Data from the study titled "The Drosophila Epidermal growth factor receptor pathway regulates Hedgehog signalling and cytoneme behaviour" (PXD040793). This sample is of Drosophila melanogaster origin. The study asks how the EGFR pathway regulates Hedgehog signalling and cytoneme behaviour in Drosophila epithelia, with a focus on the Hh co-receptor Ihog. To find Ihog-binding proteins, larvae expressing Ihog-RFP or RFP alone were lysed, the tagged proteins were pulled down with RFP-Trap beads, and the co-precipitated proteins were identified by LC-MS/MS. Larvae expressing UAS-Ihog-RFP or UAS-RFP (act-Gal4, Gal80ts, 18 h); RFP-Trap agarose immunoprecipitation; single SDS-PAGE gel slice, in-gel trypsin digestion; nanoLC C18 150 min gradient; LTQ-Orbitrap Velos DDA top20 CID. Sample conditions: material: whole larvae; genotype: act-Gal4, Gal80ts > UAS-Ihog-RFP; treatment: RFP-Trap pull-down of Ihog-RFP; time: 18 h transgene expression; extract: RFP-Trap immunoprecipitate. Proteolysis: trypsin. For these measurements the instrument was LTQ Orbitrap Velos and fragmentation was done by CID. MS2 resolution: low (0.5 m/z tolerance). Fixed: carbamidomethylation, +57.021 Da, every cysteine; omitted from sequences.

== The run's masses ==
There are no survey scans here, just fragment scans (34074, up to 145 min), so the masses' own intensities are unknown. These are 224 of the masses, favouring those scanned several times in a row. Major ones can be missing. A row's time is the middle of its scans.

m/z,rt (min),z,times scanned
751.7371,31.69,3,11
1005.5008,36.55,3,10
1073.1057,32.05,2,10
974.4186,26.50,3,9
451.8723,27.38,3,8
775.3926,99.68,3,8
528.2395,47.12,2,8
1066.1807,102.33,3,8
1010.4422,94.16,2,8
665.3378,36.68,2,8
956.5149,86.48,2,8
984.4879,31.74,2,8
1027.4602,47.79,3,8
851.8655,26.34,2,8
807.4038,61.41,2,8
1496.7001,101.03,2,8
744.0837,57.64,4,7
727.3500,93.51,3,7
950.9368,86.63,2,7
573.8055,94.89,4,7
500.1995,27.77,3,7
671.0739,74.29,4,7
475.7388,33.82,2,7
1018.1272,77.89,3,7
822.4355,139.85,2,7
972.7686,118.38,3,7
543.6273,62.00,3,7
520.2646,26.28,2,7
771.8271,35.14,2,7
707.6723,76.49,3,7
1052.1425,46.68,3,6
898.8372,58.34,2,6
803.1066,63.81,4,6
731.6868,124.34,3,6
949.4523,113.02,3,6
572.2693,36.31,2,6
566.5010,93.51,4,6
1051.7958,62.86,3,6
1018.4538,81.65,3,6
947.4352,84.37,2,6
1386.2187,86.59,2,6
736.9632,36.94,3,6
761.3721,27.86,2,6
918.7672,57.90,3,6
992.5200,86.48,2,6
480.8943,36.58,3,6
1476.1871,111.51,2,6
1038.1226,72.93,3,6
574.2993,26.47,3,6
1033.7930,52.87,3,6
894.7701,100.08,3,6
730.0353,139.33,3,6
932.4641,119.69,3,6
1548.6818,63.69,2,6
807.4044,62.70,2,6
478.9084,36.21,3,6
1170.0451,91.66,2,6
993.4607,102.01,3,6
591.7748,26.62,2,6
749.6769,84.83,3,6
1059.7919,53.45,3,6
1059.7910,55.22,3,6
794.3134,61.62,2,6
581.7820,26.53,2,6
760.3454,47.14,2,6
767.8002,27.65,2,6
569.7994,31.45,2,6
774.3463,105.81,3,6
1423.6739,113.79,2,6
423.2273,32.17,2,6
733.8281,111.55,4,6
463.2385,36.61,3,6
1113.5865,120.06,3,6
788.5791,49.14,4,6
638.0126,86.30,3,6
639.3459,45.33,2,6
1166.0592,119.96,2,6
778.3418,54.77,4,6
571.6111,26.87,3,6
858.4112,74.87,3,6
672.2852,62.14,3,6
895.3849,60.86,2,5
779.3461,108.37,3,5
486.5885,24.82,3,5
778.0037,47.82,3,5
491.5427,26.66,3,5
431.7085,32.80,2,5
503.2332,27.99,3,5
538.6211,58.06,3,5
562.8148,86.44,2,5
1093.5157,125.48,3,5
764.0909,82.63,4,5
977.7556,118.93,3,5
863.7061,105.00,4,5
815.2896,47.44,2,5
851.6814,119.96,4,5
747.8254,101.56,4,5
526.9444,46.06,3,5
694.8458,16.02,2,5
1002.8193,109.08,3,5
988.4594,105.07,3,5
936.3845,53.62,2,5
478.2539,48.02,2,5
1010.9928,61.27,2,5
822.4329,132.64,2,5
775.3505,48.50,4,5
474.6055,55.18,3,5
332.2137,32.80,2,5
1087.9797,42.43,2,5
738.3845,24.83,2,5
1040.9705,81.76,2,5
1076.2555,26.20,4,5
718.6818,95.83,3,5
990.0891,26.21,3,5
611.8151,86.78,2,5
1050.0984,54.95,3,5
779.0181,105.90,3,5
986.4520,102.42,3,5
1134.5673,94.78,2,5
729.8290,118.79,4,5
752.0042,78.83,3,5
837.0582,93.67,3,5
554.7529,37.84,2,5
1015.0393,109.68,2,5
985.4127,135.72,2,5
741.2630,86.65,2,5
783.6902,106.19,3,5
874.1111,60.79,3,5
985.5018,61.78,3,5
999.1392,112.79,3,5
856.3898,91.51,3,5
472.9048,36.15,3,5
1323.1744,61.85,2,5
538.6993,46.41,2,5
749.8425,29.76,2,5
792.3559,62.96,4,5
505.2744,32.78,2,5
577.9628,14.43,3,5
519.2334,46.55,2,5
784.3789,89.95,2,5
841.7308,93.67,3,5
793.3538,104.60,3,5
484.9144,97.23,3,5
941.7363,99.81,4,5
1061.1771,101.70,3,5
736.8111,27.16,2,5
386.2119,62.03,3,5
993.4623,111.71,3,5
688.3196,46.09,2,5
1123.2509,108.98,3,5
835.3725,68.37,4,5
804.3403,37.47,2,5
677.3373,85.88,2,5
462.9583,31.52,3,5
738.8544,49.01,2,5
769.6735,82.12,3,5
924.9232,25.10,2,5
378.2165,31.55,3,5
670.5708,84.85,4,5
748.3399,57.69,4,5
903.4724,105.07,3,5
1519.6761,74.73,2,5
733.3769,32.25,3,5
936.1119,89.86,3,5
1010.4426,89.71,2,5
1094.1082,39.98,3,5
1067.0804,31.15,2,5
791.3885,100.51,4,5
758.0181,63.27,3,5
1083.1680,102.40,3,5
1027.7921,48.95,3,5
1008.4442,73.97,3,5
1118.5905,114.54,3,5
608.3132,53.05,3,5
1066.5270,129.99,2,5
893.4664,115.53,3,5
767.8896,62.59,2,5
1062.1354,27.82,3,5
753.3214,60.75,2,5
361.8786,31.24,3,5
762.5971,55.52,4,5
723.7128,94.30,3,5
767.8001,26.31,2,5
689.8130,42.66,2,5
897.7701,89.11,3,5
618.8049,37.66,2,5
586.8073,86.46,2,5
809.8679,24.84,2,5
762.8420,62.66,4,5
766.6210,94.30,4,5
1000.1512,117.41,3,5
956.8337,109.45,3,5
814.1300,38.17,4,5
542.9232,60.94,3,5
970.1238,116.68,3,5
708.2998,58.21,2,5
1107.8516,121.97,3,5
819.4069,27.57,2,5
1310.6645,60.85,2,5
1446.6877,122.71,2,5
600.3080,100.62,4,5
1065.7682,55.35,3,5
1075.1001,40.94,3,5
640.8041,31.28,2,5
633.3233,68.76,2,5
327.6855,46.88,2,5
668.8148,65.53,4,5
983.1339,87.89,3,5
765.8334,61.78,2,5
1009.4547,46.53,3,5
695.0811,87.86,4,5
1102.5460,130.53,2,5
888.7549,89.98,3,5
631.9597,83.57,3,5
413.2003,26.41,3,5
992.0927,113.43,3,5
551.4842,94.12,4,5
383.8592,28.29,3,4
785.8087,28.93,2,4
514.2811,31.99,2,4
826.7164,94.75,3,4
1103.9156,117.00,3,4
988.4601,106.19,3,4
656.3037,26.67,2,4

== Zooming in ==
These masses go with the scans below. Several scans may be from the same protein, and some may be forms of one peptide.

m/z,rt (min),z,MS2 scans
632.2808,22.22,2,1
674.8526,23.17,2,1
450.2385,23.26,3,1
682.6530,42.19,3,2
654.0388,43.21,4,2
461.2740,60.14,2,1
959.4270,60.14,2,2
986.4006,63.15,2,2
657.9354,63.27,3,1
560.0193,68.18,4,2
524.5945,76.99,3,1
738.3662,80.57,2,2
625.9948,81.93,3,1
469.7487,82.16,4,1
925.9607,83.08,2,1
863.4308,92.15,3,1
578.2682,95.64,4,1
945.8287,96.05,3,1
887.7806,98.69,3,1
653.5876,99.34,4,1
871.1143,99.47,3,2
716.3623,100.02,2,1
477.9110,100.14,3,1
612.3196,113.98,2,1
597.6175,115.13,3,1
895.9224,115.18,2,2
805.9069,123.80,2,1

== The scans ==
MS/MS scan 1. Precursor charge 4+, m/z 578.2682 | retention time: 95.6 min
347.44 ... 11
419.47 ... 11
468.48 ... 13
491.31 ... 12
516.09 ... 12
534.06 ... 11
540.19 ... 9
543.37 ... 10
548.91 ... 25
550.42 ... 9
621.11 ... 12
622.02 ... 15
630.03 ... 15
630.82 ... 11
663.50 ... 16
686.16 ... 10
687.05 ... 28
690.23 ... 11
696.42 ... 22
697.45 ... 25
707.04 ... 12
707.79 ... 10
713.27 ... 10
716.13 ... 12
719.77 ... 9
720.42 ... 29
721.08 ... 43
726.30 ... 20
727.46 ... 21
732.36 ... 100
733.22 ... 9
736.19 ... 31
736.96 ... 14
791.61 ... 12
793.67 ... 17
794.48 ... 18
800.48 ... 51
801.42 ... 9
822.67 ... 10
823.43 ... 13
Identified fragments: -
Peptide: unidentified

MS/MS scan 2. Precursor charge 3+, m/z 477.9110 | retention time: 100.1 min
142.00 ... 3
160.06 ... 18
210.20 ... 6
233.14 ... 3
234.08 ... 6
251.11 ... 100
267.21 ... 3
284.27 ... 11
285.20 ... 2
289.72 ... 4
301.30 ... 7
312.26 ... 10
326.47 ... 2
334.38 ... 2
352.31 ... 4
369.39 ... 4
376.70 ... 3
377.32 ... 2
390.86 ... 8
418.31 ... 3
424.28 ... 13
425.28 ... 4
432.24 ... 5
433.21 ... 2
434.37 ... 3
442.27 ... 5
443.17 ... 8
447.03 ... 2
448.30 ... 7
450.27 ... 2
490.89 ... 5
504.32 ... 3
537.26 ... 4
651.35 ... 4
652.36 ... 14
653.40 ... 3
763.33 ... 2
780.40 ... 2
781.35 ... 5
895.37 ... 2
Identified fragments: y3+ +YNK = 424.28, y4+ +L = 537.26, y5+ +D = 652.36, y6+ +E = 781.35, b4+ = 504.32, b5+ +F = 651.35, b6+ +E = 780.40, b6++ = 390.86, b7+ +D = 895.37, b7++ = 448.30, y3+ isotope = 425.28, y5+ isotope = 653.40
Peptide: FKDIFEDLYNK
Posterior probability: 99%
Source protein: Isocitrate dehydrogenase [NADP] (Idh, B7Z0E0)

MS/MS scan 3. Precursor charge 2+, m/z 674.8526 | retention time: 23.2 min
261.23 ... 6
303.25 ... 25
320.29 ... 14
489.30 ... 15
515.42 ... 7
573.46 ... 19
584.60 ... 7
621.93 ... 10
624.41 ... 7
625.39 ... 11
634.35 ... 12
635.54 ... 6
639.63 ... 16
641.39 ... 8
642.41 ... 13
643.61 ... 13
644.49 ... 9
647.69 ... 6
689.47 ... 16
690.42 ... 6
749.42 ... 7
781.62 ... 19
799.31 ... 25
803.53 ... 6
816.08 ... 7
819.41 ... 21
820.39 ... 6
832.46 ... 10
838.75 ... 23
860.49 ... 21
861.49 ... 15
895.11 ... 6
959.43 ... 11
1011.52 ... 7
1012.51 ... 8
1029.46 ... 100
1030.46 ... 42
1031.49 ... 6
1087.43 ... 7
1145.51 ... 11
Identified fragments: y4+ = 489.30, y7+ +SNE = 819.41, y9+ +PI = 1029.46, y9++ = 515.42, b2+ +YR = 320.29, b7+ = 860.49, b8+ +V = 959.43, b9+ +Q = 1087.43, y9-H2O+ = 1011.52, y9-NH3+ = 1012.51, b2-NH3+ = 303.25, a7+ = 832.46, y7+ isotope = 820.39, b7+ isotope = 861.49, y9+ isotope = 1030.46
Peptide: YRPISNEVQSR
Posterior probability: 99%
Source protein: Phenoloxidase 2 (PPO2, Q9V521)

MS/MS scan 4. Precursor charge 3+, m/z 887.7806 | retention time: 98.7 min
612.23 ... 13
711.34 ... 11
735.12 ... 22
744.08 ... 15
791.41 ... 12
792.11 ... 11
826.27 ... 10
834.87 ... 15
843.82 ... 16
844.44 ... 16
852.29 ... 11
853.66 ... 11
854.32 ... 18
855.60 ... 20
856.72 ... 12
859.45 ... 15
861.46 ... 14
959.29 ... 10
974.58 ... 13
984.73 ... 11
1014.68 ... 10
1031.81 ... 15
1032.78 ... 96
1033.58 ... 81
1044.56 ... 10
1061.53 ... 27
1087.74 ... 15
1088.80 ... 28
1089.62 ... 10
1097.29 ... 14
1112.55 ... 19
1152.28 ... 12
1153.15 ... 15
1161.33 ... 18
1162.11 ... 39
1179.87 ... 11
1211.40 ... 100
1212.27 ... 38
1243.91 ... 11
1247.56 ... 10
Identified fragments: y8+ = 861.46, y10+ +SL = 1061.53, b10++ = 612.23, b12++ +YT = 744.08, b17++ = 1014.68, b21++ = 1179.87, b22++ +Q = 1243.91, y10-NH3+ = 1044.56, b7-H2O+ = 859.45, b12-H2O++ = 735.12, y9+ or b8+ = 974.58
Peptide: FTHLQHLPFTYTISLNNDSGAQR picked at isotope +1
Posterior probability: 90%
Source protein: Phenoloxidase 2 (PPO2, Q9V521)

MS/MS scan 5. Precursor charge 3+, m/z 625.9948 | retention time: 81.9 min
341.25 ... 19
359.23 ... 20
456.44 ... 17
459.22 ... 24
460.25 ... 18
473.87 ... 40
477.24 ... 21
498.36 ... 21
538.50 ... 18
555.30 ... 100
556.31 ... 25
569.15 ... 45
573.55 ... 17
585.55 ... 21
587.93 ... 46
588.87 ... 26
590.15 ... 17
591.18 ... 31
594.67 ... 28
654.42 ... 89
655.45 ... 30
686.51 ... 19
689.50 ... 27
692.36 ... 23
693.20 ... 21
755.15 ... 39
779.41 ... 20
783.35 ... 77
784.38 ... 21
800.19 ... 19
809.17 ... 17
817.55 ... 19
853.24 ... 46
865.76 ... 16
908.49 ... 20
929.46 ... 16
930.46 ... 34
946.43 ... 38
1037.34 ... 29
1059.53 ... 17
Identified fragments: y4+ = 498.36, y5+ +G = 555.30, y6+ +V = 654.42, y7+ +E = 783.35, y8+ +F = 930.46, y9+ +E = 1059.53, y10++ +Q = 594.67, y12++ +AI = 686.51, y13++ +H = 755.15, y15++ +PV = 853.24, y15+++ = 569.15, y16+++ +G = 587.93, b7+ = 689.50, b8+ +Q = 817.55, b9+ +E = 946.43, b9++ = 473.87, b15++ = 809.17, b16++ +L = 865.76, a5+ = 477.24, y5+ isotope = 556.31, y6+ isotope = 655.45, y7+ isotope = 784.38
Peptide: NGPVHAIQEFEVGTHLK
Posterior probability: 99%
Source protein: Uricase (Uro, P16163)

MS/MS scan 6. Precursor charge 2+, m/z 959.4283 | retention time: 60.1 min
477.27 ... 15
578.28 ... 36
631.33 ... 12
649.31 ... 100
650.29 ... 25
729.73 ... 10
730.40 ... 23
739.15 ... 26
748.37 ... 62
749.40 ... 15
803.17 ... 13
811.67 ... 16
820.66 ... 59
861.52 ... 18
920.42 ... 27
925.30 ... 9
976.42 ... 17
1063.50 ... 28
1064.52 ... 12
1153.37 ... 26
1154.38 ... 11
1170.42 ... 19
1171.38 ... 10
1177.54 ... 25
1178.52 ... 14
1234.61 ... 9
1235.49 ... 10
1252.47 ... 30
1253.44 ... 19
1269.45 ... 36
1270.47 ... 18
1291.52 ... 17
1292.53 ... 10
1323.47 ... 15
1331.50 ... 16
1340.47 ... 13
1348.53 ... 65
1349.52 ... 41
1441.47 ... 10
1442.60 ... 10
Identified fragments: y4+ = 477.27, y5+ +T = 578.28, y6+ +A = 649.31, y7+ +V = 748.37, y8+ +I = 861.52, y9+ +D = 976.42, y10+ +S = 1063.50, y11+ +N = 1177.54, y12+ +N = 1291.52, y13+ +G = 1348.53, y15++ +YQ = 820.66, b10+ = 1170.42, b11+ +V = 1269.45, b12+ +A = 1340.47, b13+ +T = 1441.47, y6-H2O+ = 631.33, b8-NH3+ = 925.30, b10-NH3+ = 1153.37, b11-NH3+ = 1252.47, b12-NH3+ = 1323.47, y6+ isotope = 650.29, y7+ isotope = 749.40, y10+ isotope = 1064.52, b10-NH3+ isotope = 1154.38, b10+ isotope = 1171.38, y11+ isotope = 1178.52, b11-NH3+ isotope = 1253.44, b11+ isotope = 1270.47, y12+ isotope = 1292.53, y13+ isotope = 1349.52, b13+ isotope = 1442.60
Peptide: DYYQGNNSDIVATDSQK
Posterior probability: 99%
Source protein: Uricase (Uro, P16163)

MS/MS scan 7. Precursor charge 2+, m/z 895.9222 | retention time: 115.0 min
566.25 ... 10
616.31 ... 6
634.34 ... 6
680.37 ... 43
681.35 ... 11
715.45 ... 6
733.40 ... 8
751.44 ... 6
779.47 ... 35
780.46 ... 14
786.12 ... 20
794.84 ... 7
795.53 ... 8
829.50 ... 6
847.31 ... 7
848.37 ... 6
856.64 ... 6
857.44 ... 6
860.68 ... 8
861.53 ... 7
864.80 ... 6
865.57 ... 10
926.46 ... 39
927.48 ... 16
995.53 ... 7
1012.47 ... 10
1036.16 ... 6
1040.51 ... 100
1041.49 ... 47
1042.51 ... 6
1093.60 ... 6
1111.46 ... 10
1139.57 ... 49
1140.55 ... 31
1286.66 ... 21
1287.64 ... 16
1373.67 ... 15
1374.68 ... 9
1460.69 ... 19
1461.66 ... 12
Identified fragments: y4+ = 566.25, y5+ +N = 680.37, y6+ +V = 779.47, y7+ +F = 926.46, y8+ +N = 1040.51, y9+ +V = 1139.57, y10+ +F = 1286.66, y11+ +S = 1373.67, y12+ +S = 1460.69, y13++ +Q = 794.84, b7+ = 751.44, b8+ +N = 865.57, b9+ +F = 1012.47, b10+ +V = 1111.46, y13-H2O++ = 786.12, b6-H2O+ = 634.34, b7-H2O+ = 733.40, b8-H2O+ = 847.31, b9-NH3+ = 995.53, b10-H2O+ = 1093.60, y5+ isotope = 681.35, y6+ isotope = 780.46, y7+ isotope = 927.48, y8+ isotope = 1041.49, y9+ isotope = 1140.55, y10+ isotope = 1287.64, y11+ isotope = 1374.68, y12+ isotope = 1461.66
Peptide: TTQSSFVNFVNDEFR
Posterior probability: 99%
Source protein: Uricase (Uro, P16163)

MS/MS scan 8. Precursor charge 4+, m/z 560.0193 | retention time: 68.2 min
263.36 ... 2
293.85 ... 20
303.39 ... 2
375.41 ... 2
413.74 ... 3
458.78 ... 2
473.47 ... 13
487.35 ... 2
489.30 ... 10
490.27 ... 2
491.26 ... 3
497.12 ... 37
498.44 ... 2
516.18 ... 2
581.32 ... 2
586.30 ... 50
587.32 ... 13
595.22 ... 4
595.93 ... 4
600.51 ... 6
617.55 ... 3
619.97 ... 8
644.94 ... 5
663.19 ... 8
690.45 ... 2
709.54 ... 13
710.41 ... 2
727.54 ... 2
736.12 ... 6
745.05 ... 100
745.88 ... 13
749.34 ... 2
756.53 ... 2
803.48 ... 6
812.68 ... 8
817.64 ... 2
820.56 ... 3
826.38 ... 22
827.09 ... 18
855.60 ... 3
Identified fragments: y2+ +QR = 303.39, y3+ +W = 489.30, y4+ +P = 586.30, y4++ = 293.85, y5+ +Y = 749.34, y6+ +A = 820.56, y16+++ = 663.19, b4+ = 487.35, b10++ = 595.22, b11++ +V = 644.94, b12++ +E = 709.54, b12+++ = 473.47, b13++ +A = 745.05, b13+++ = 497.12, b14++ +Y = 826.38, y3+ isotope = 490.27, y4+ isotope = 587.32
Peptide: YSHVEEAHVHVEAYPWQR
Posterior probability: 99%
Source protein: Uricase (Uro, P16163)

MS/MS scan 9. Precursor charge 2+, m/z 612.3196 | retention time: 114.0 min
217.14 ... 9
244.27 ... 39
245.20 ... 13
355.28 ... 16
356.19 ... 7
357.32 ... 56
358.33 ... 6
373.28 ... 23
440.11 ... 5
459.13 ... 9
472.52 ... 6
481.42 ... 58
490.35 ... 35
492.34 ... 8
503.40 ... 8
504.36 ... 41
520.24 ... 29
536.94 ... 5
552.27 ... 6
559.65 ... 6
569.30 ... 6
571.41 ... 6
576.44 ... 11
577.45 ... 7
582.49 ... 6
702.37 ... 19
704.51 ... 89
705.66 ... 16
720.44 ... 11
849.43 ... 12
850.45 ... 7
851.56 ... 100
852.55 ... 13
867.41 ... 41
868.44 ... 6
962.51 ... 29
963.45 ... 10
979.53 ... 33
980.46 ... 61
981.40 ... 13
Identified fragments: y2+ +PK = 244.27, y3+ +L = 357.32, y4+ +F = 504.36, y6+ +SL = 704.51, y7+ +F = 851.56, y8+ +Q = 979.53, y8++ = 490.35, b3+ +DEQ = 373.28, b4+ +F = 520.24, b6+ +SL = 720.44, b7+ +F = 867.41, b8+ +L = 980.46, b3-H2O+ = 355.28, b4-NH3+ = 503.40, b6-H2O+ = 702.37, b7-H2O+ = 849.43, b8-H2O+ = 962.51, a2+ = 217.14, a4+ = 492.34, y3+ isotope = 358.33, y6+ isotope = 705.66, y7+ isotope = 852.55, b7+ isotope = 868.44, b8-H2O+ isotope = 963.45, b8+ isotope = 981.40
Peptide: DEQFSLFLPK
Posterior probability: 99%
Source protein: Phenoloxidase 2 (PPO2, Q9V521)

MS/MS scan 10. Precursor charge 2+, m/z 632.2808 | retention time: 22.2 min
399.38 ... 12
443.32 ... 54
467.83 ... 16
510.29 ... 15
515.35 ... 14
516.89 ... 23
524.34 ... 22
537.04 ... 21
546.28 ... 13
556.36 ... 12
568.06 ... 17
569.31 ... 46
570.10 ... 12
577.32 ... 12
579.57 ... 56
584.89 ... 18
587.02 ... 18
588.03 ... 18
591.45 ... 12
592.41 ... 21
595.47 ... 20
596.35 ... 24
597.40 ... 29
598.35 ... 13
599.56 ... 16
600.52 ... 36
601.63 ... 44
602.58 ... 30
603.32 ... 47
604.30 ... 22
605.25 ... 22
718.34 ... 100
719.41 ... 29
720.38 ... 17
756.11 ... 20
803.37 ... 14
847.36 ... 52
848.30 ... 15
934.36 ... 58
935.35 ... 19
Identified fragments: y4+ = 443.32, y5+ +C = 603.32, y6+ +D = 718.34, y7+ +E = 847.36, y8+ +S = 934.36, y8++ = 467.83, y9++ +L = 524.34, b5+ = 546.28, b7-H2O+ = 803.37, y5+ isotope = 604.30, y6+ isotope = 719.41, y7+ isotope = 848.30, y8+ isotope = 935.35
Peptide: ESLSEDCPQAK
Posterior probability: 99%
Source protein: AT20832p (CG16898, Q8T8W7)

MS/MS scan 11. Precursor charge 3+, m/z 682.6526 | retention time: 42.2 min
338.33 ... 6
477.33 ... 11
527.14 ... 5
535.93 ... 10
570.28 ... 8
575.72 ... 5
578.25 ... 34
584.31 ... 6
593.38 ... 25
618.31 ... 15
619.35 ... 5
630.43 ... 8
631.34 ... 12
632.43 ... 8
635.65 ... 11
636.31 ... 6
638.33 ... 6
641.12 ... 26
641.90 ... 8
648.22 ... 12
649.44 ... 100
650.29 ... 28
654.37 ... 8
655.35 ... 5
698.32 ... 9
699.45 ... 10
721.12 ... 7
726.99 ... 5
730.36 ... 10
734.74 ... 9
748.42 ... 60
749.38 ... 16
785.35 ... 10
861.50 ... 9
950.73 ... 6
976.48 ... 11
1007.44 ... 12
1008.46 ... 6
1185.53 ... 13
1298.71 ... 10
Compared with scan 6, this peptide measures about 128.09 Da heavier. Recurring here: that scan's y4+, y5+, y6+, y7+, y8+ and y9+. Shifted by that mass: that scan's b10+ to 1298.71 (b11+ here).
Identified fragments: y4+ = 477.33, y5+ +T = 578.25, y6+ +A = 649.44, y7+ +V = 748.42, y8+ +I = 861.50, y9+ +D = 976.48, b4+ = 570.28, b5+ +Q = 698.32, b9++ = 535.93, b10+ +D = 1185.53, b10++ = 593.38, b11+ +I = 1298.71, b12++ +V = 699.45, b13++ +A = 734.74, b14++ +T = 785.35, y6-H2O+ = 631.34, b10-H2O++ = 584.31, y6+ isotope = 650.29, y7+ isotope = 749.38
Peptide: KDYYQGNNSDIVATDSQK
Posterior probability: 99%
Source protein: Uricase (Uro, P16163)

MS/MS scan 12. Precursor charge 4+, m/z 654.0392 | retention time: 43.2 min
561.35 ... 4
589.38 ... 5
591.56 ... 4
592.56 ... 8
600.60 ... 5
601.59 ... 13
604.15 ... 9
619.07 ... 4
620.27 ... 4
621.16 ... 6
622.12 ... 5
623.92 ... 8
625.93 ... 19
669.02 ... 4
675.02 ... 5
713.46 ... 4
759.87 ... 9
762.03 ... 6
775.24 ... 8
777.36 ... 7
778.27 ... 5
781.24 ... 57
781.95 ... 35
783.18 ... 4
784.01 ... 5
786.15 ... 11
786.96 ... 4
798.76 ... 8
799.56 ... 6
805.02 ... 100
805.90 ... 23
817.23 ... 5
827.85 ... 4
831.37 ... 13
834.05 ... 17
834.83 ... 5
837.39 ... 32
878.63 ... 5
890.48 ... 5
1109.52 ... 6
Identified fragments: y5+ = 561.35, y7+ +TD = 777.36, y8+ +I = 890.48, y13++ = 786.15, y15++ +GK = 878.63, y20+++ = 781.24, y21+++ +A = 805.02, y22+++ +S = 834.05, y20-H2O+++ = 775.24
Peptide: NSAGM[+15.9949]DEHGKPYQYEITDHGYGK
Posterior probability: 95%
Source protein: Uricase (Uro, P16163)

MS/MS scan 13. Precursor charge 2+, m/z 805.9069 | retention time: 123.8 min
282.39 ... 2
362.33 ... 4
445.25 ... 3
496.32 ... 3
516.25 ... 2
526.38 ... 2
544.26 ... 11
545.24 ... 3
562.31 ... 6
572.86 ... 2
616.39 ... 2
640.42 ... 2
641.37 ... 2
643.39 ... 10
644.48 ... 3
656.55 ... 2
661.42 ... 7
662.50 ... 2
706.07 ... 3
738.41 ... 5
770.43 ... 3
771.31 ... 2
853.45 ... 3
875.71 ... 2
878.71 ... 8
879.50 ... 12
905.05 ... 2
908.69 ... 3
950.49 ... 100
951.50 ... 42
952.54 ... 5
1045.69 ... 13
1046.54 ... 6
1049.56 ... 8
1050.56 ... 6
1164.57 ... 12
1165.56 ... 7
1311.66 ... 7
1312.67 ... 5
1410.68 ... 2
Identified fragments: y6+ = 738.41, y7+ +D = 853.45, y8+ +P = 950.49, y9+ +V = 1049.56, y10+ +D = 1164.57, y11+ +F = 1311.66, y11++ = 656.55, y12+ +V = 1410.68, y12++ = 706.07, b5+ = 562.31, b6+ +V = 661.42, b5-H2O+ = 544.26, b6-H2O+ = 643.39, b5-H2O+ isotope = 545.24, b6-H2O+ isotope = 644.48, b6+ isotope = 662.50, y8+ isotope = 951.50, y9+ isotope = 1050.56, y10+ isotope = 1165.56, y11+ isotope = 1312.67
Peptide: VTVFDVPDSFLTDR
Posterior probability: 99%
Source protein: Phenoloxidase 2 (PPO2, Q9V521)

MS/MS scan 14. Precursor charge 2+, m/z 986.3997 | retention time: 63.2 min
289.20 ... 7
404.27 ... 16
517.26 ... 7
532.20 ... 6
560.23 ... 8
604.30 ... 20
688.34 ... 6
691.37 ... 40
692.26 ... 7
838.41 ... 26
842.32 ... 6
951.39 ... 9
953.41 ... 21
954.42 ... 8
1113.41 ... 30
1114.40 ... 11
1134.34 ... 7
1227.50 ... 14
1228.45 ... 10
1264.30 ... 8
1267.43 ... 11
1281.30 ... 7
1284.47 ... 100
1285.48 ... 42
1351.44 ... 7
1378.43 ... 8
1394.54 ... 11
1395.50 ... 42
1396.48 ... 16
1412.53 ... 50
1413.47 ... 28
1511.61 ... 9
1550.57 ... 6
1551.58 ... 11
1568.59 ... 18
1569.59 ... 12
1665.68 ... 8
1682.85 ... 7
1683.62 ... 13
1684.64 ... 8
Identified fragments: y2+ +NR = 289.20, y3+ +D = 404.27, y4+ +I = 517.26, y5+ +S = 604.30, y6+ +S = 691.37, y7+ +F = 838.41, y8+ +D = 953.41, y9+ +C = 1113.41, y10+ +N = 1227.50, y11+ +G = 1284.47, y12+ +Q = 1412.53, y13+ +V = 1511.61, y15+ +NG = 1682.85, b5+ = 560.23, b6+ +Q = 688.34, b10+ = 1134.34, b11+ +F = 1281.30, b15+ = 1683.62, y11-NH3+ = 1267.43, y12-H2O+ = 1394.54, y12-NH3+ = 1395.50, b8-NH3+ = 842.32, b11-NH3+ = 1264.30, b12-NH3+ = 1351.44, b14-NH3+ = 1551.58, a5+ = 532.20, b14+ or y14+ = 1568.59, y15-NH3+ or b15-H2O+ = 1665.68, y6+ isotope = 692.26, y8+ isotope = 954.42, y9+ isotope = 1114.40, y10+ isotope = 1228.45, y11+ isotope = 1285.48, y12-NH3+ isotope = 1396.48, y12+ isotope = 1413.47, b15+ isotope = 1684.64
Peptide: CENGVQGNCDFSSIDNR
Posterior probability: 99%
Source protein: Uricase (Uro, P16163)

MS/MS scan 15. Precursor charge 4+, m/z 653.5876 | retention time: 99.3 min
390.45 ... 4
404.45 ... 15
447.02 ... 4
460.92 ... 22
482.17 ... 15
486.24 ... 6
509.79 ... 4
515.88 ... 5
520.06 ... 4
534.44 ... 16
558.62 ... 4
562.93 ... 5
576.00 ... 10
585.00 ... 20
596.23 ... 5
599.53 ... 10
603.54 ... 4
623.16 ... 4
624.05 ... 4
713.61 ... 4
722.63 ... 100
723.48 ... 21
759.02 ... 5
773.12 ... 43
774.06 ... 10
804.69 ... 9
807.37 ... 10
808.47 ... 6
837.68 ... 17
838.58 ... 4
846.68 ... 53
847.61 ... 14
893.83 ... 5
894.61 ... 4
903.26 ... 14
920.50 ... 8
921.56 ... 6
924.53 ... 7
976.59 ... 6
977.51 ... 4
Identified fragments: y4+ = 486.24, y7+ +YCD = 924.53, y12++ = 722.63, y12+++ = 482.17, y13++ +T = 773.12, y14++ +F = 846.68, y15++ +I = 903.26, y16++ +F = 976.59, y20+++ = 804.69, b7+ = 807.37, b7++ = 404.45, b8+ +I = 920.50, b8++ = 460.92, b9++ +F = 534.44, b10++ +T = 585.00, y14-H2O++ = 837.68, b7+ isotope = 808.47
Peptide: SLHNHAFIFTPTALHYCDVVIR
Posterior probability: 90%
Source protein: Uricase (Uro, P16163)

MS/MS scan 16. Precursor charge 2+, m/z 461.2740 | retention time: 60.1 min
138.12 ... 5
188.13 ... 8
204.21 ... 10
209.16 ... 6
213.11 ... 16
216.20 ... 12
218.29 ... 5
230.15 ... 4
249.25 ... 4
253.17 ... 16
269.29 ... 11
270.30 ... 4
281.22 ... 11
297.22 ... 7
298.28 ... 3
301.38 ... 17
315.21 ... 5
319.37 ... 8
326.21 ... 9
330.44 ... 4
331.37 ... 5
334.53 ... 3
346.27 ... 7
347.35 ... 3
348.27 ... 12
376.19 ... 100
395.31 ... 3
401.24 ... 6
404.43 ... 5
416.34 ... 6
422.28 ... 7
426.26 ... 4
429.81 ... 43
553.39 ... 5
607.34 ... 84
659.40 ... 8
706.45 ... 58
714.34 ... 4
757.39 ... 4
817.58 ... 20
Identified fragments: y2+ +AK = 218.29, y3+ +L = 331.37, y5+ +YL = 607.34, y6+ +V = 706.45, y7++ +T = 404.43, b2+ +NT = 216.20, b3+ +V = 315.21, y4-H2O+ = 426.26, b3-H2O+ = 297.22, b7-H2O+ = 757.39, a2+ = 188.13
Peptide: NTVYLLAK
Posterior probability: 98%
Source protein: Uricase (Uro, P16163)

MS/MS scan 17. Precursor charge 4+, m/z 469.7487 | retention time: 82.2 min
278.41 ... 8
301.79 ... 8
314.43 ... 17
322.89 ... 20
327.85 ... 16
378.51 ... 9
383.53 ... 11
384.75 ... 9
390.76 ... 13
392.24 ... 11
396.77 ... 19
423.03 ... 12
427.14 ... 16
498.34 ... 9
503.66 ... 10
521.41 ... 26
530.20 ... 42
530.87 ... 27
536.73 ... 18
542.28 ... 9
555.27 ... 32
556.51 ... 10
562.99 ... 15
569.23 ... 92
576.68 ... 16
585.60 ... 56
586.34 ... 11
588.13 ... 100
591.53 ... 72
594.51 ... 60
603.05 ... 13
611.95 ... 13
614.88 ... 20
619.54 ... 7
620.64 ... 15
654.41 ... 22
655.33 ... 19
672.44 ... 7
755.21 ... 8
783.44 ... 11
Same neutral mass as scan 5, in a different charge state and at about the same time. Shared peaks include that scan's y4+, y5+, y6+, y7+, y10++, y13++, y15+++ and y16+++.
Identified fragments: y4+ = 498.34, y5+ +G = 555.27, y5++ = 278.41, y6+ +V = 654.41, y6++ = 327.85, y7+ +E = 783.44, y7++ = 392.24, y9++ +EF = 530.20, y10++ +Q = 594.51, y10+++ = 396.77, y13++ +HAI = 755.21, y15+++ +PV = 569.23, y16+++ +G = 588.13, b11++ = 611.95, b7-NH3+ = 672.44
Peptide: NGPVHAIQEFEVGTHLK
Posterior probability: 99%
Source protein: Uricase (Uro, P16163)

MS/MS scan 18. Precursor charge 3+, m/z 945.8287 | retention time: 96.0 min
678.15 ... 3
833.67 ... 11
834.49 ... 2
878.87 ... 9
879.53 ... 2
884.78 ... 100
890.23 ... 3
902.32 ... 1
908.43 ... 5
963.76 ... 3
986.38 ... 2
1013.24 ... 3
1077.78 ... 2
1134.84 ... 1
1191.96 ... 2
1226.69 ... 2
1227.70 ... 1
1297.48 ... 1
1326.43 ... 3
Identified fragments: y11+ = 1226.69, y12++ +K = 678.15, y15++ +PVD = 833.67, y16++ +I = 890.23, y17++ +F = 963.76, y18++ +V = 1013.24, y24++ = 1326.43, y24+++ = 884.78, y25+++ +A = 908.43, y24-H2O+++ or y24-NH3+++ = 878.87, y11+ isotope = 1227.70
Peptide: IAPGDNNEVFIPVDKPHGTIYAQLAR
Posterior probability: 90%
Source protein: Uricase (Uro, P16163)

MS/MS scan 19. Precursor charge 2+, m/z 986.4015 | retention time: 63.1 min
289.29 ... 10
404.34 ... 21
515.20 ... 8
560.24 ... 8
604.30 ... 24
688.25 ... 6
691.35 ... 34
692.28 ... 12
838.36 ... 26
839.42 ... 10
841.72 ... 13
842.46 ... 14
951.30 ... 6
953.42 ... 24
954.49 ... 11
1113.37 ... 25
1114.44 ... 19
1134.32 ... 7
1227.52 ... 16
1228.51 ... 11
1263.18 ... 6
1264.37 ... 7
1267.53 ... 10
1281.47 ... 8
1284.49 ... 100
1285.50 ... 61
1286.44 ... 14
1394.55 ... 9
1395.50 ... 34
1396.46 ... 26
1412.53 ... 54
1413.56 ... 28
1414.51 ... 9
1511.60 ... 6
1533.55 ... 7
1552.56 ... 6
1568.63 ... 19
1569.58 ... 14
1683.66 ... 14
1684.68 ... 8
Same precursor as scan 14 and at about the same time. The peaks in common include scan 14's y6+, y7+, y8+, y9+, y10+, y11+, y12+ and y13+.
Identified fragments: y2+ +NR = 289.29, y3+ +D = 404.34, y5+ +SI = 604.30, y6+ +S = 691.35, y7+ +F = 838.36, y8+ +D = 953.42, y9+ +C = 1113.37, y10+ +N = 1227.52, y11+ +G = 1284.49, y12+ +Q = 1412.53, y13+ +V = 1511.60, y15++ +NG = 841.72, b5+ = 560.24, b6+ +Q = 688.25, b10+ = 1134.32, b11+ +F = 1281.47, b15+ = 1683.66, y11-NH3+ = 1267.53, y12-H2O+ = 1394.55, y12-NH3+ = 1395.50, b11-NH3+ = 1264.37, y14+ or b14+ = 1568.63, y6+ isotope = 692.28, y7+ isotope = 839.42, y8+ isotope = 954.49, y9+ isotope = 1114.44, y10+ isotope = 1228.51, y11+ isotope = 1285.50, y12-NH3+ isotope = 1396.46, y12+ isotope = 1413.56, b15+ isotope = 1684.68
Peptide: CENGVQGNCDFSSIDNR
Posterior probability: 99%
Source protein: Uricase (Uro, P16163)

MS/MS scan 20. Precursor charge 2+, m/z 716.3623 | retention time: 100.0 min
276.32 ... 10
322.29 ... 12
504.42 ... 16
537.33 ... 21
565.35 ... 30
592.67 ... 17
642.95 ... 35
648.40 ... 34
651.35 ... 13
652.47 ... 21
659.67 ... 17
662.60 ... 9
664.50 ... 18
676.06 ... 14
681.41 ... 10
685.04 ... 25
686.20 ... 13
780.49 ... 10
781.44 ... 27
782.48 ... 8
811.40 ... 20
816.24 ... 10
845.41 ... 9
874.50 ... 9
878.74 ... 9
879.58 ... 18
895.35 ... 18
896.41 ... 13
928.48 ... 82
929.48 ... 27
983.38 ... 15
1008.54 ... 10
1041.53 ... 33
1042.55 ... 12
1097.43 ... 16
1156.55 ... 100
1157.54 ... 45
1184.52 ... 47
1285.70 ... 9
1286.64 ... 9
The same neutral mass as scan 2, at another charge and at about the same time. Shared peaks include that scan's b4+, b5+, b6+, b7+, y4+, y5+ and y6+.
Identified fragments: y4+ = 537.33, y5+ +D = 652.47, y6+ +E = 781.44, y7+ +F = 928.48, y8+ +I = 1041.53, y9+ +D = 1156.55, y10++ +K = 642.95, b2+ +FK = 276.32, b4+ +DI = 504.42, b5+ +F = 651.35, b6+ +E = 780.49, b7+ +D = 895.35, b8+ +L = 1008.54, b10+ +YN = 1285.70, y6+ isotope = 782.48, b7+ isotope = 896.41, y7+ isotope = 929.48, y8+ isotope = 1042.55, y9+ isotope = 1157.54
Peptide: FKDIFEDLYNK
Posterior probability: 99%
Source protein: Isocitrate dehydrogenase [NADP] (Idh, B7Z0E0)

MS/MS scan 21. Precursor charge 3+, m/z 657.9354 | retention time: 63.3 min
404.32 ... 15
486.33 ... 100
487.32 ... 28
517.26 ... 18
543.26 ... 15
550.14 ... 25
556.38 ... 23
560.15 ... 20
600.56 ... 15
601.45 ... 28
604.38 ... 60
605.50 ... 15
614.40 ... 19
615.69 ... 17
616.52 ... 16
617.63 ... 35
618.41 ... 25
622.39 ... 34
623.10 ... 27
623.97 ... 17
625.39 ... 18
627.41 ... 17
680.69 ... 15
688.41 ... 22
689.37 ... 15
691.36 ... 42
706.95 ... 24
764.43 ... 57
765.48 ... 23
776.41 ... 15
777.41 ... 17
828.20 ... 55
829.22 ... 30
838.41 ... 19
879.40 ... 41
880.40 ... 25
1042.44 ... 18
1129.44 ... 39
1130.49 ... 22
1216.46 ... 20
Same neutral mass as scan 14, in a different charge state and at about the same time. The peaks in common include that scan's b5+, b6+, y4+, y5+, y6+ and y7+.
Identified fragments: y4+ = 517.26, y5+ +S = 604.38, y6+ +S = 691.36, y7+ +F = 838.41, y10++ +NCD = 614.40, y12++ +QG = 706.95, b5+ = 560.15, b6+ +Q = 688.41, b5-NH3+ = 543.26, y3+ or b3+ = 404.32, y5+ isotope = 605.50
Peptide: CENGVQGNCDFSSIDNR
Posterior probability: 99%
Source protein: Uricase (Uro, P16163)

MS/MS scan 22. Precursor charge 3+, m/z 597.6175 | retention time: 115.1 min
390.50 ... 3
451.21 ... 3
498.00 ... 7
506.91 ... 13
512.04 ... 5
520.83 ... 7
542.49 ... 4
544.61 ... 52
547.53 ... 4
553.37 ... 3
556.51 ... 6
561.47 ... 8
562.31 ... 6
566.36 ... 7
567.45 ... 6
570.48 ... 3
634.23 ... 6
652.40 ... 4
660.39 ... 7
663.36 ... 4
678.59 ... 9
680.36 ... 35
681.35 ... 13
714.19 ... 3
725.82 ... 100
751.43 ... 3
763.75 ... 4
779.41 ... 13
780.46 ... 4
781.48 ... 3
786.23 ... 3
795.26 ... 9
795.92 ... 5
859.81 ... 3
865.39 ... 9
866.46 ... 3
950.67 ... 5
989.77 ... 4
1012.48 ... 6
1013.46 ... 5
Same neutral mass as scan 7, in a different charge state and at about the same time. Recurring here: scan 7's b7+, b8+, b9+, y4+, y5+, y6+ and y13++.
Identified fragments: y3+ +EFR = 451.21, y4+ +D = 566.36, y5+ +N = 680.36, y6+ +V = 779.41, y8++ +NF = 520.83, y9++ +V = 570.48, y13++ = 795.26, b6+ = 652.40, b7+ +V = 751.43, b8+ +N = 865.39, b9+ +F = 1012.48, b9++ = 506.91, b10++ +V = 556.51, y5-NH3+ = 663.36, y11-H2O++ = 678.59, y5+ isotope = 681.35, y6+ isotope = 780.46, b8+ isotope = 866.46
Peptide: TTQSSFVNFVNDEFR
Posterior probability: 99%
Source protein: Uricase (Uro, P16163)

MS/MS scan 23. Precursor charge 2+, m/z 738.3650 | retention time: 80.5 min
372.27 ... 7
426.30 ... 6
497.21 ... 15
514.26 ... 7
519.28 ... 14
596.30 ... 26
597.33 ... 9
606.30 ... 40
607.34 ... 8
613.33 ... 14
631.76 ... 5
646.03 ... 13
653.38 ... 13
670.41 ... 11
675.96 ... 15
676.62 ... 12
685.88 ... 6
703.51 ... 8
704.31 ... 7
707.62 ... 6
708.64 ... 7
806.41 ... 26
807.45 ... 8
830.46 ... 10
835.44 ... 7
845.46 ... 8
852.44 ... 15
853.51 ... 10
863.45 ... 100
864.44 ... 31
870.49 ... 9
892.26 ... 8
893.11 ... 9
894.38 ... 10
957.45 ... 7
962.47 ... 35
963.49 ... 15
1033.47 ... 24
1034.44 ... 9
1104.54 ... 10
Identified fragments: y4+ = 519.28, y5+ +S = 606.30, y7+ +SL = 806.41, y8+ +G = 863.45, y9+ +V = 962.47, y10+ +A = 1033.47, y11+ +A = 1104.54, y12++ +W = 646.03, b3+ +ANW = 372.27, b5+ +AA = 514.26, b6+ +V = 613.33, b7+ +G = 670.41, b9+ +SL = 870.49, b10+ +S = 957.45, y8-H2O+ = 845.46, b4-NH3+ = 426.30, b5-NH3+ = 497.21, b6-NH3+ = 596.30, b7-NH3+ = 653.38, b9-H2O+ = 852.44, b6-NH3+ isotope = 597.33, y5+ isotope = 607.34, y7+ isotope = 807.45, y8+ isotope = 864.44, y9+ isotope = 963.49, y10+ isotope = 1034.44
Peptide: ANWAAVGSLSTNER
Posterior probability: 99%
Source protein: Cellular repressor of E1A-stimulated genes CREG (CREG, O76804)

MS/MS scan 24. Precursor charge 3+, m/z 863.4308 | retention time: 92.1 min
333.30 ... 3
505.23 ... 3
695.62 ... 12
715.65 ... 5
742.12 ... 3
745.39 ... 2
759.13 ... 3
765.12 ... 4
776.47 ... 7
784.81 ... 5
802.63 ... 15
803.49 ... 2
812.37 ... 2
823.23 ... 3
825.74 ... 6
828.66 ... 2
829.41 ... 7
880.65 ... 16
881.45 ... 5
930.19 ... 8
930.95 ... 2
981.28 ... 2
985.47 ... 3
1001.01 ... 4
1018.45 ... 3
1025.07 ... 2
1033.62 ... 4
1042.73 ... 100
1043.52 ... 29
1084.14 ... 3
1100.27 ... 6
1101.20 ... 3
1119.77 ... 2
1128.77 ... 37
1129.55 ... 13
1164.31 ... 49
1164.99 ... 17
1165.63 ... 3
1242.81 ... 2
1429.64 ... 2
Identified fragments: y8+ = 1018.45, y12+ = 1429.64, y12++ = 715.65, y13++ +S = 759.13, y14++ +S = 802.63, y16++ +GV = 880.65, y17++ +V = 930.19, y19++ +PQ = 1042.73, y19+++ = 695.62, y21++ +GD = 1128.77, y22++ +A = 1164.31, b3+ +NFA = 333.30, b5+ +GD = 505.23, b8+ +PQV = 829.41, b10+ +GV = 985.47, y19-H2O++ = 1033.62, b8-NH3+ = 812.37
Peptide: NFAGDPQVGVSSPSVQHTLYLSER
Posterior probability: 99%
Source protein: Uricase (Uro, P16163)

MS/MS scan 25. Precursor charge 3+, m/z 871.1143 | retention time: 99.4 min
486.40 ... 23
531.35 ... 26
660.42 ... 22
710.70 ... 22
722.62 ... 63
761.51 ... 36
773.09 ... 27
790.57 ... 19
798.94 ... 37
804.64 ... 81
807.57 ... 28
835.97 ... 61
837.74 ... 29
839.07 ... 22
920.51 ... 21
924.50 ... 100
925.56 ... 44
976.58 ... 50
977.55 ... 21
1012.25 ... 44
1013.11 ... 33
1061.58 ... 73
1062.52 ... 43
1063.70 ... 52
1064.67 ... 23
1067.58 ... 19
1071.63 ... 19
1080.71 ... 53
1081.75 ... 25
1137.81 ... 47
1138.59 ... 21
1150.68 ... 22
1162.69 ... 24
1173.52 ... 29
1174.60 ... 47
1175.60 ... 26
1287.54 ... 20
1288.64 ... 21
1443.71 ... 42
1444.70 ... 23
Same neutral mass as scan 15, in a different charge state and at about the same time. Recurring here: that scan's b7+, b8+, y4+, y7+, y12++, y13++, y16++ and y20+++.
Identified fragments: y4+ = 486.40, y6+ +CD = 761.51, y7+ +Y = 924.50, y8+ +H = 1061.58, y8++ = 531.35, y9+ +L = 1174.60, y12+ +PTA = 1443.71, y12++ = 722.62, y13++ +T = 773.09, y16++ +FIF = 976.58, y17++ +A = 1012.25, y18++ +H = 1080.71, y19++ +N = 1137.81, y20+++ +H = 804.64, b6+ = 660.42, b7+ +F = 807.57, b8+ +I = 920.51, b9+ +F = 1067.58, b18++ = 1063.70, b20++ +VV = 1162.69, y14-H2O++ = 837.74, y18-H2O++ = 1071.63, b10-H2O+ = 1150.68, y7+ isotope = 925.56, y8+ isotope = 1062.52, y9+ isotope = 1175.60, y12+ isotope = 1444.70
Peptide: SLHNHAFIFTPTALHYCDVVIR
Posterior probability: 99%
Source protein: Uricase (Uro, P16163)

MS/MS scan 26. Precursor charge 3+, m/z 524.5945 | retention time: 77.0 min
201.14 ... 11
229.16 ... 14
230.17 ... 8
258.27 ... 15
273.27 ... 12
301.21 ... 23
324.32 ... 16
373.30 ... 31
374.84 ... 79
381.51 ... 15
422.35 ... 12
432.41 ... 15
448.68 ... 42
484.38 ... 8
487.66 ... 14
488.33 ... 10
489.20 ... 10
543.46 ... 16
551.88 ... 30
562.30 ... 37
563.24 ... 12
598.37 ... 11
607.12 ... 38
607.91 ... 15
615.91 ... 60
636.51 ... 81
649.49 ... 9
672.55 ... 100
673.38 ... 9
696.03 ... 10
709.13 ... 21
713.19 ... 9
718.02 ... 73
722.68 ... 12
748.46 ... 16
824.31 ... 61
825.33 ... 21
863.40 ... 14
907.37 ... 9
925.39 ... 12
Identified fragments: y3+ +FQK = 422.35, y5++ +KP = 324.32, y6+ +T = 748.46, y6++ = 374.84, y7+ +D = 863.40, y7++ = 432.41, y10++ +FNF = 636.51, y11++ +Y = 718.02, b2+ +HY = 301.21, b4+ +FN = 562.30, b6+ +FD = 824.31, b7+ +T = 925.39, b10++ +KPF = 649.49, b7-H2O+ = 907.37, b5+ or y11-H2O++ = 709.13, b4+ isotope = 563.24, b6+ isotope = 825.33
Peptide: HYFNFDTKPFQK
Posterior probability: 99%
Source protein: Uricase (Uro, P16163)

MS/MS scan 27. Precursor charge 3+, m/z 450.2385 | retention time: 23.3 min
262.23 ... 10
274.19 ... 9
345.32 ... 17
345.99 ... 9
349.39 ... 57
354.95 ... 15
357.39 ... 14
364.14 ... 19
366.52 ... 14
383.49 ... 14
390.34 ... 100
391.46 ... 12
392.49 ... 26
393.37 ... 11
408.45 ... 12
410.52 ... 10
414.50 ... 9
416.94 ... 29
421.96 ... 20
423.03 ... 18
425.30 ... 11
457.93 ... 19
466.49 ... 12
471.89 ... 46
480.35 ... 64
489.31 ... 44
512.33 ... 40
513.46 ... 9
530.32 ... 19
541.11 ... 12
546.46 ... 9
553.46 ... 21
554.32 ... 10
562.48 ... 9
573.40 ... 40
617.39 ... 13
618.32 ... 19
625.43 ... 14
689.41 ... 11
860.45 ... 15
Identified fragments: y2+ +SR = 262.23, y3+ +Q = 390.34, y4+ +V = 489.31, y5+ +E = 618.32, y7++ +SN = 410.52, b4+ = 530.32, b5+ +S = 617.39, b7+ +NE = 860.45, b8++ +V = 480.35, b4-H2O+ = 512.33, b6-H2O++ = 357.39, b6++ or y6++ = 366.52, y3+ isotope = 391.46, b4-H2O+ isotope = 513.46
Peptide: YRPISNEVQSR
Posterior probability: 99%
Source protein: Phenoloxidase 2 (PPO2, Q9V521)

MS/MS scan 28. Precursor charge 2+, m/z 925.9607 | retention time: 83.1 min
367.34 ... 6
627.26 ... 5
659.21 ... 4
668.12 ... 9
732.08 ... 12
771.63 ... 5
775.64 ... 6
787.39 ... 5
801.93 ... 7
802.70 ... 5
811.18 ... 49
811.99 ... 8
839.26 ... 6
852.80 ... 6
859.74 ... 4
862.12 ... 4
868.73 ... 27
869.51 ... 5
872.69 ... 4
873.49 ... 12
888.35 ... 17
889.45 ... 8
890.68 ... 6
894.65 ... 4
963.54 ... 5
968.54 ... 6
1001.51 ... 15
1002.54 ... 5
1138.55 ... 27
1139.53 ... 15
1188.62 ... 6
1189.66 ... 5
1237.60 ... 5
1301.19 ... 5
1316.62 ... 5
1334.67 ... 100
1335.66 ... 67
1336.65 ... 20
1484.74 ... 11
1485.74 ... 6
Identified fragments: y3+ +GYK = 367.34, y5+ +FI = 627.26, y6+ +C = 787.39, y7+ +T = 888.35, y8+ +L = 1001.51, y9+ +H = 1138.55, y10+ +V = 1237.60, y11+ +P = 1334.67, y11++ = 668.12, y12++ +K = 732.08, y13++ +S = 775.64, y14++ +A = 811.18, y15++ +D = 868.73, b9+ = 963.54, b13+ = 1484.74, y11-H2O+ = 1316.62, y14-H2O++ = 801.93, y7+ isotope = 889.45, y8+ isotope = 1002.54, y9+ isotope = 1139.53, y11+ isotope = 1335.66, b13+ isotope = 1485.74
Peptide: DDASKPVHLTCFIGYK
Posterior probability: 99%
Source protein: Large ribosomal subunit protein uL3 (RpL3, O16797)

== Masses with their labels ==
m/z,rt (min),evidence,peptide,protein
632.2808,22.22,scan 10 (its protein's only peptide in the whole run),ESLSEDCPQAK,AT20832p (Q8T8W7) (rests on one peptide)
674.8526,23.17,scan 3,YRPISNEVQSR,PPO2
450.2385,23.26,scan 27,YRPISNEVQSR,PPO2
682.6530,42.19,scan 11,KDYYQGNNSDIVATDSQK,Uro
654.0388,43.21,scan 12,NSAGM[+15.9949]DEHGKPYQYEITDHGYGK,Uro
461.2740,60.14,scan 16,NTVYLLAK,Uro
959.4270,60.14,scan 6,DYYQGNNSDIVATDSQK,Uro
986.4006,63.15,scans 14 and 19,CENGVQGNCDFSSIDNR,Uro
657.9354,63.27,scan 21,CENGVQGNCDFSSIDNR,Uro
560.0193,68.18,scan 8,YSHVEEAHVHVEAYPWQR,Uro
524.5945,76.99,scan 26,HYFNFDTKPFQK,Uro
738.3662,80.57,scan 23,ANWAAVGSLSTNER,CREG
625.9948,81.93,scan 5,NGPVHAIQEFEVGTHLK,Uro
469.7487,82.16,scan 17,NGPVHAIQEFEVGTHLK,Uro
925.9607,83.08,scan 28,DDASKPVHLTCFIGYK,RpL3
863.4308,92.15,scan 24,NFAGDPQVGVSSPSVQHTLYLSER,Uro
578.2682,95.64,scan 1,unassigned,-
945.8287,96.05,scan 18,IAPGDNNEVFIPVDKPHGTIYAQLAR,Uro
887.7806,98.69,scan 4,FTHLQHLPFTYTISLNNDSGAQR picked at isotope +1,PPO2
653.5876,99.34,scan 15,SLHNHAFIFTPTALHYCDVVIR,Uro
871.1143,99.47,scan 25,SLHNHAFIFTPTALHYCDVVIR,Uro
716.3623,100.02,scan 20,FKDIFEDLYNK,Idh
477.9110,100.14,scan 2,FKDIFEDLYNK,Idh
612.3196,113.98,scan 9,DEQFSLFLPK,PPO2
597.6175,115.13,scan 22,TTQSSFVNFVNDEFR,Uro
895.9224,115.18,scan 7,TTQSSFVNFVNDEFR,Uro
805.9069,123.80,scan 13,VTVFDVPDSFLTDR,PPO2

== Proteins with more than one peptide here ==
- Scans 3, 4, 9, 13 and 27: 4 peptides of Phenoloxidase 2 (PPO2, Q9V521). These scans cover residues 26-50, 78-87 and 476-498 of its 684 residues.
- Scans 5, 6, 7, 8, 11, 12, 14, 15, 16, 17, 18, 19, 21, 22, 24, 25 and 26: 12 peptides of Uricase (Uro, P16163). These scans cover residues 19-41, 52-68, 73-98, 120-137, 151-189, 209-223, 265-288 and 308-345 of its 352 residues.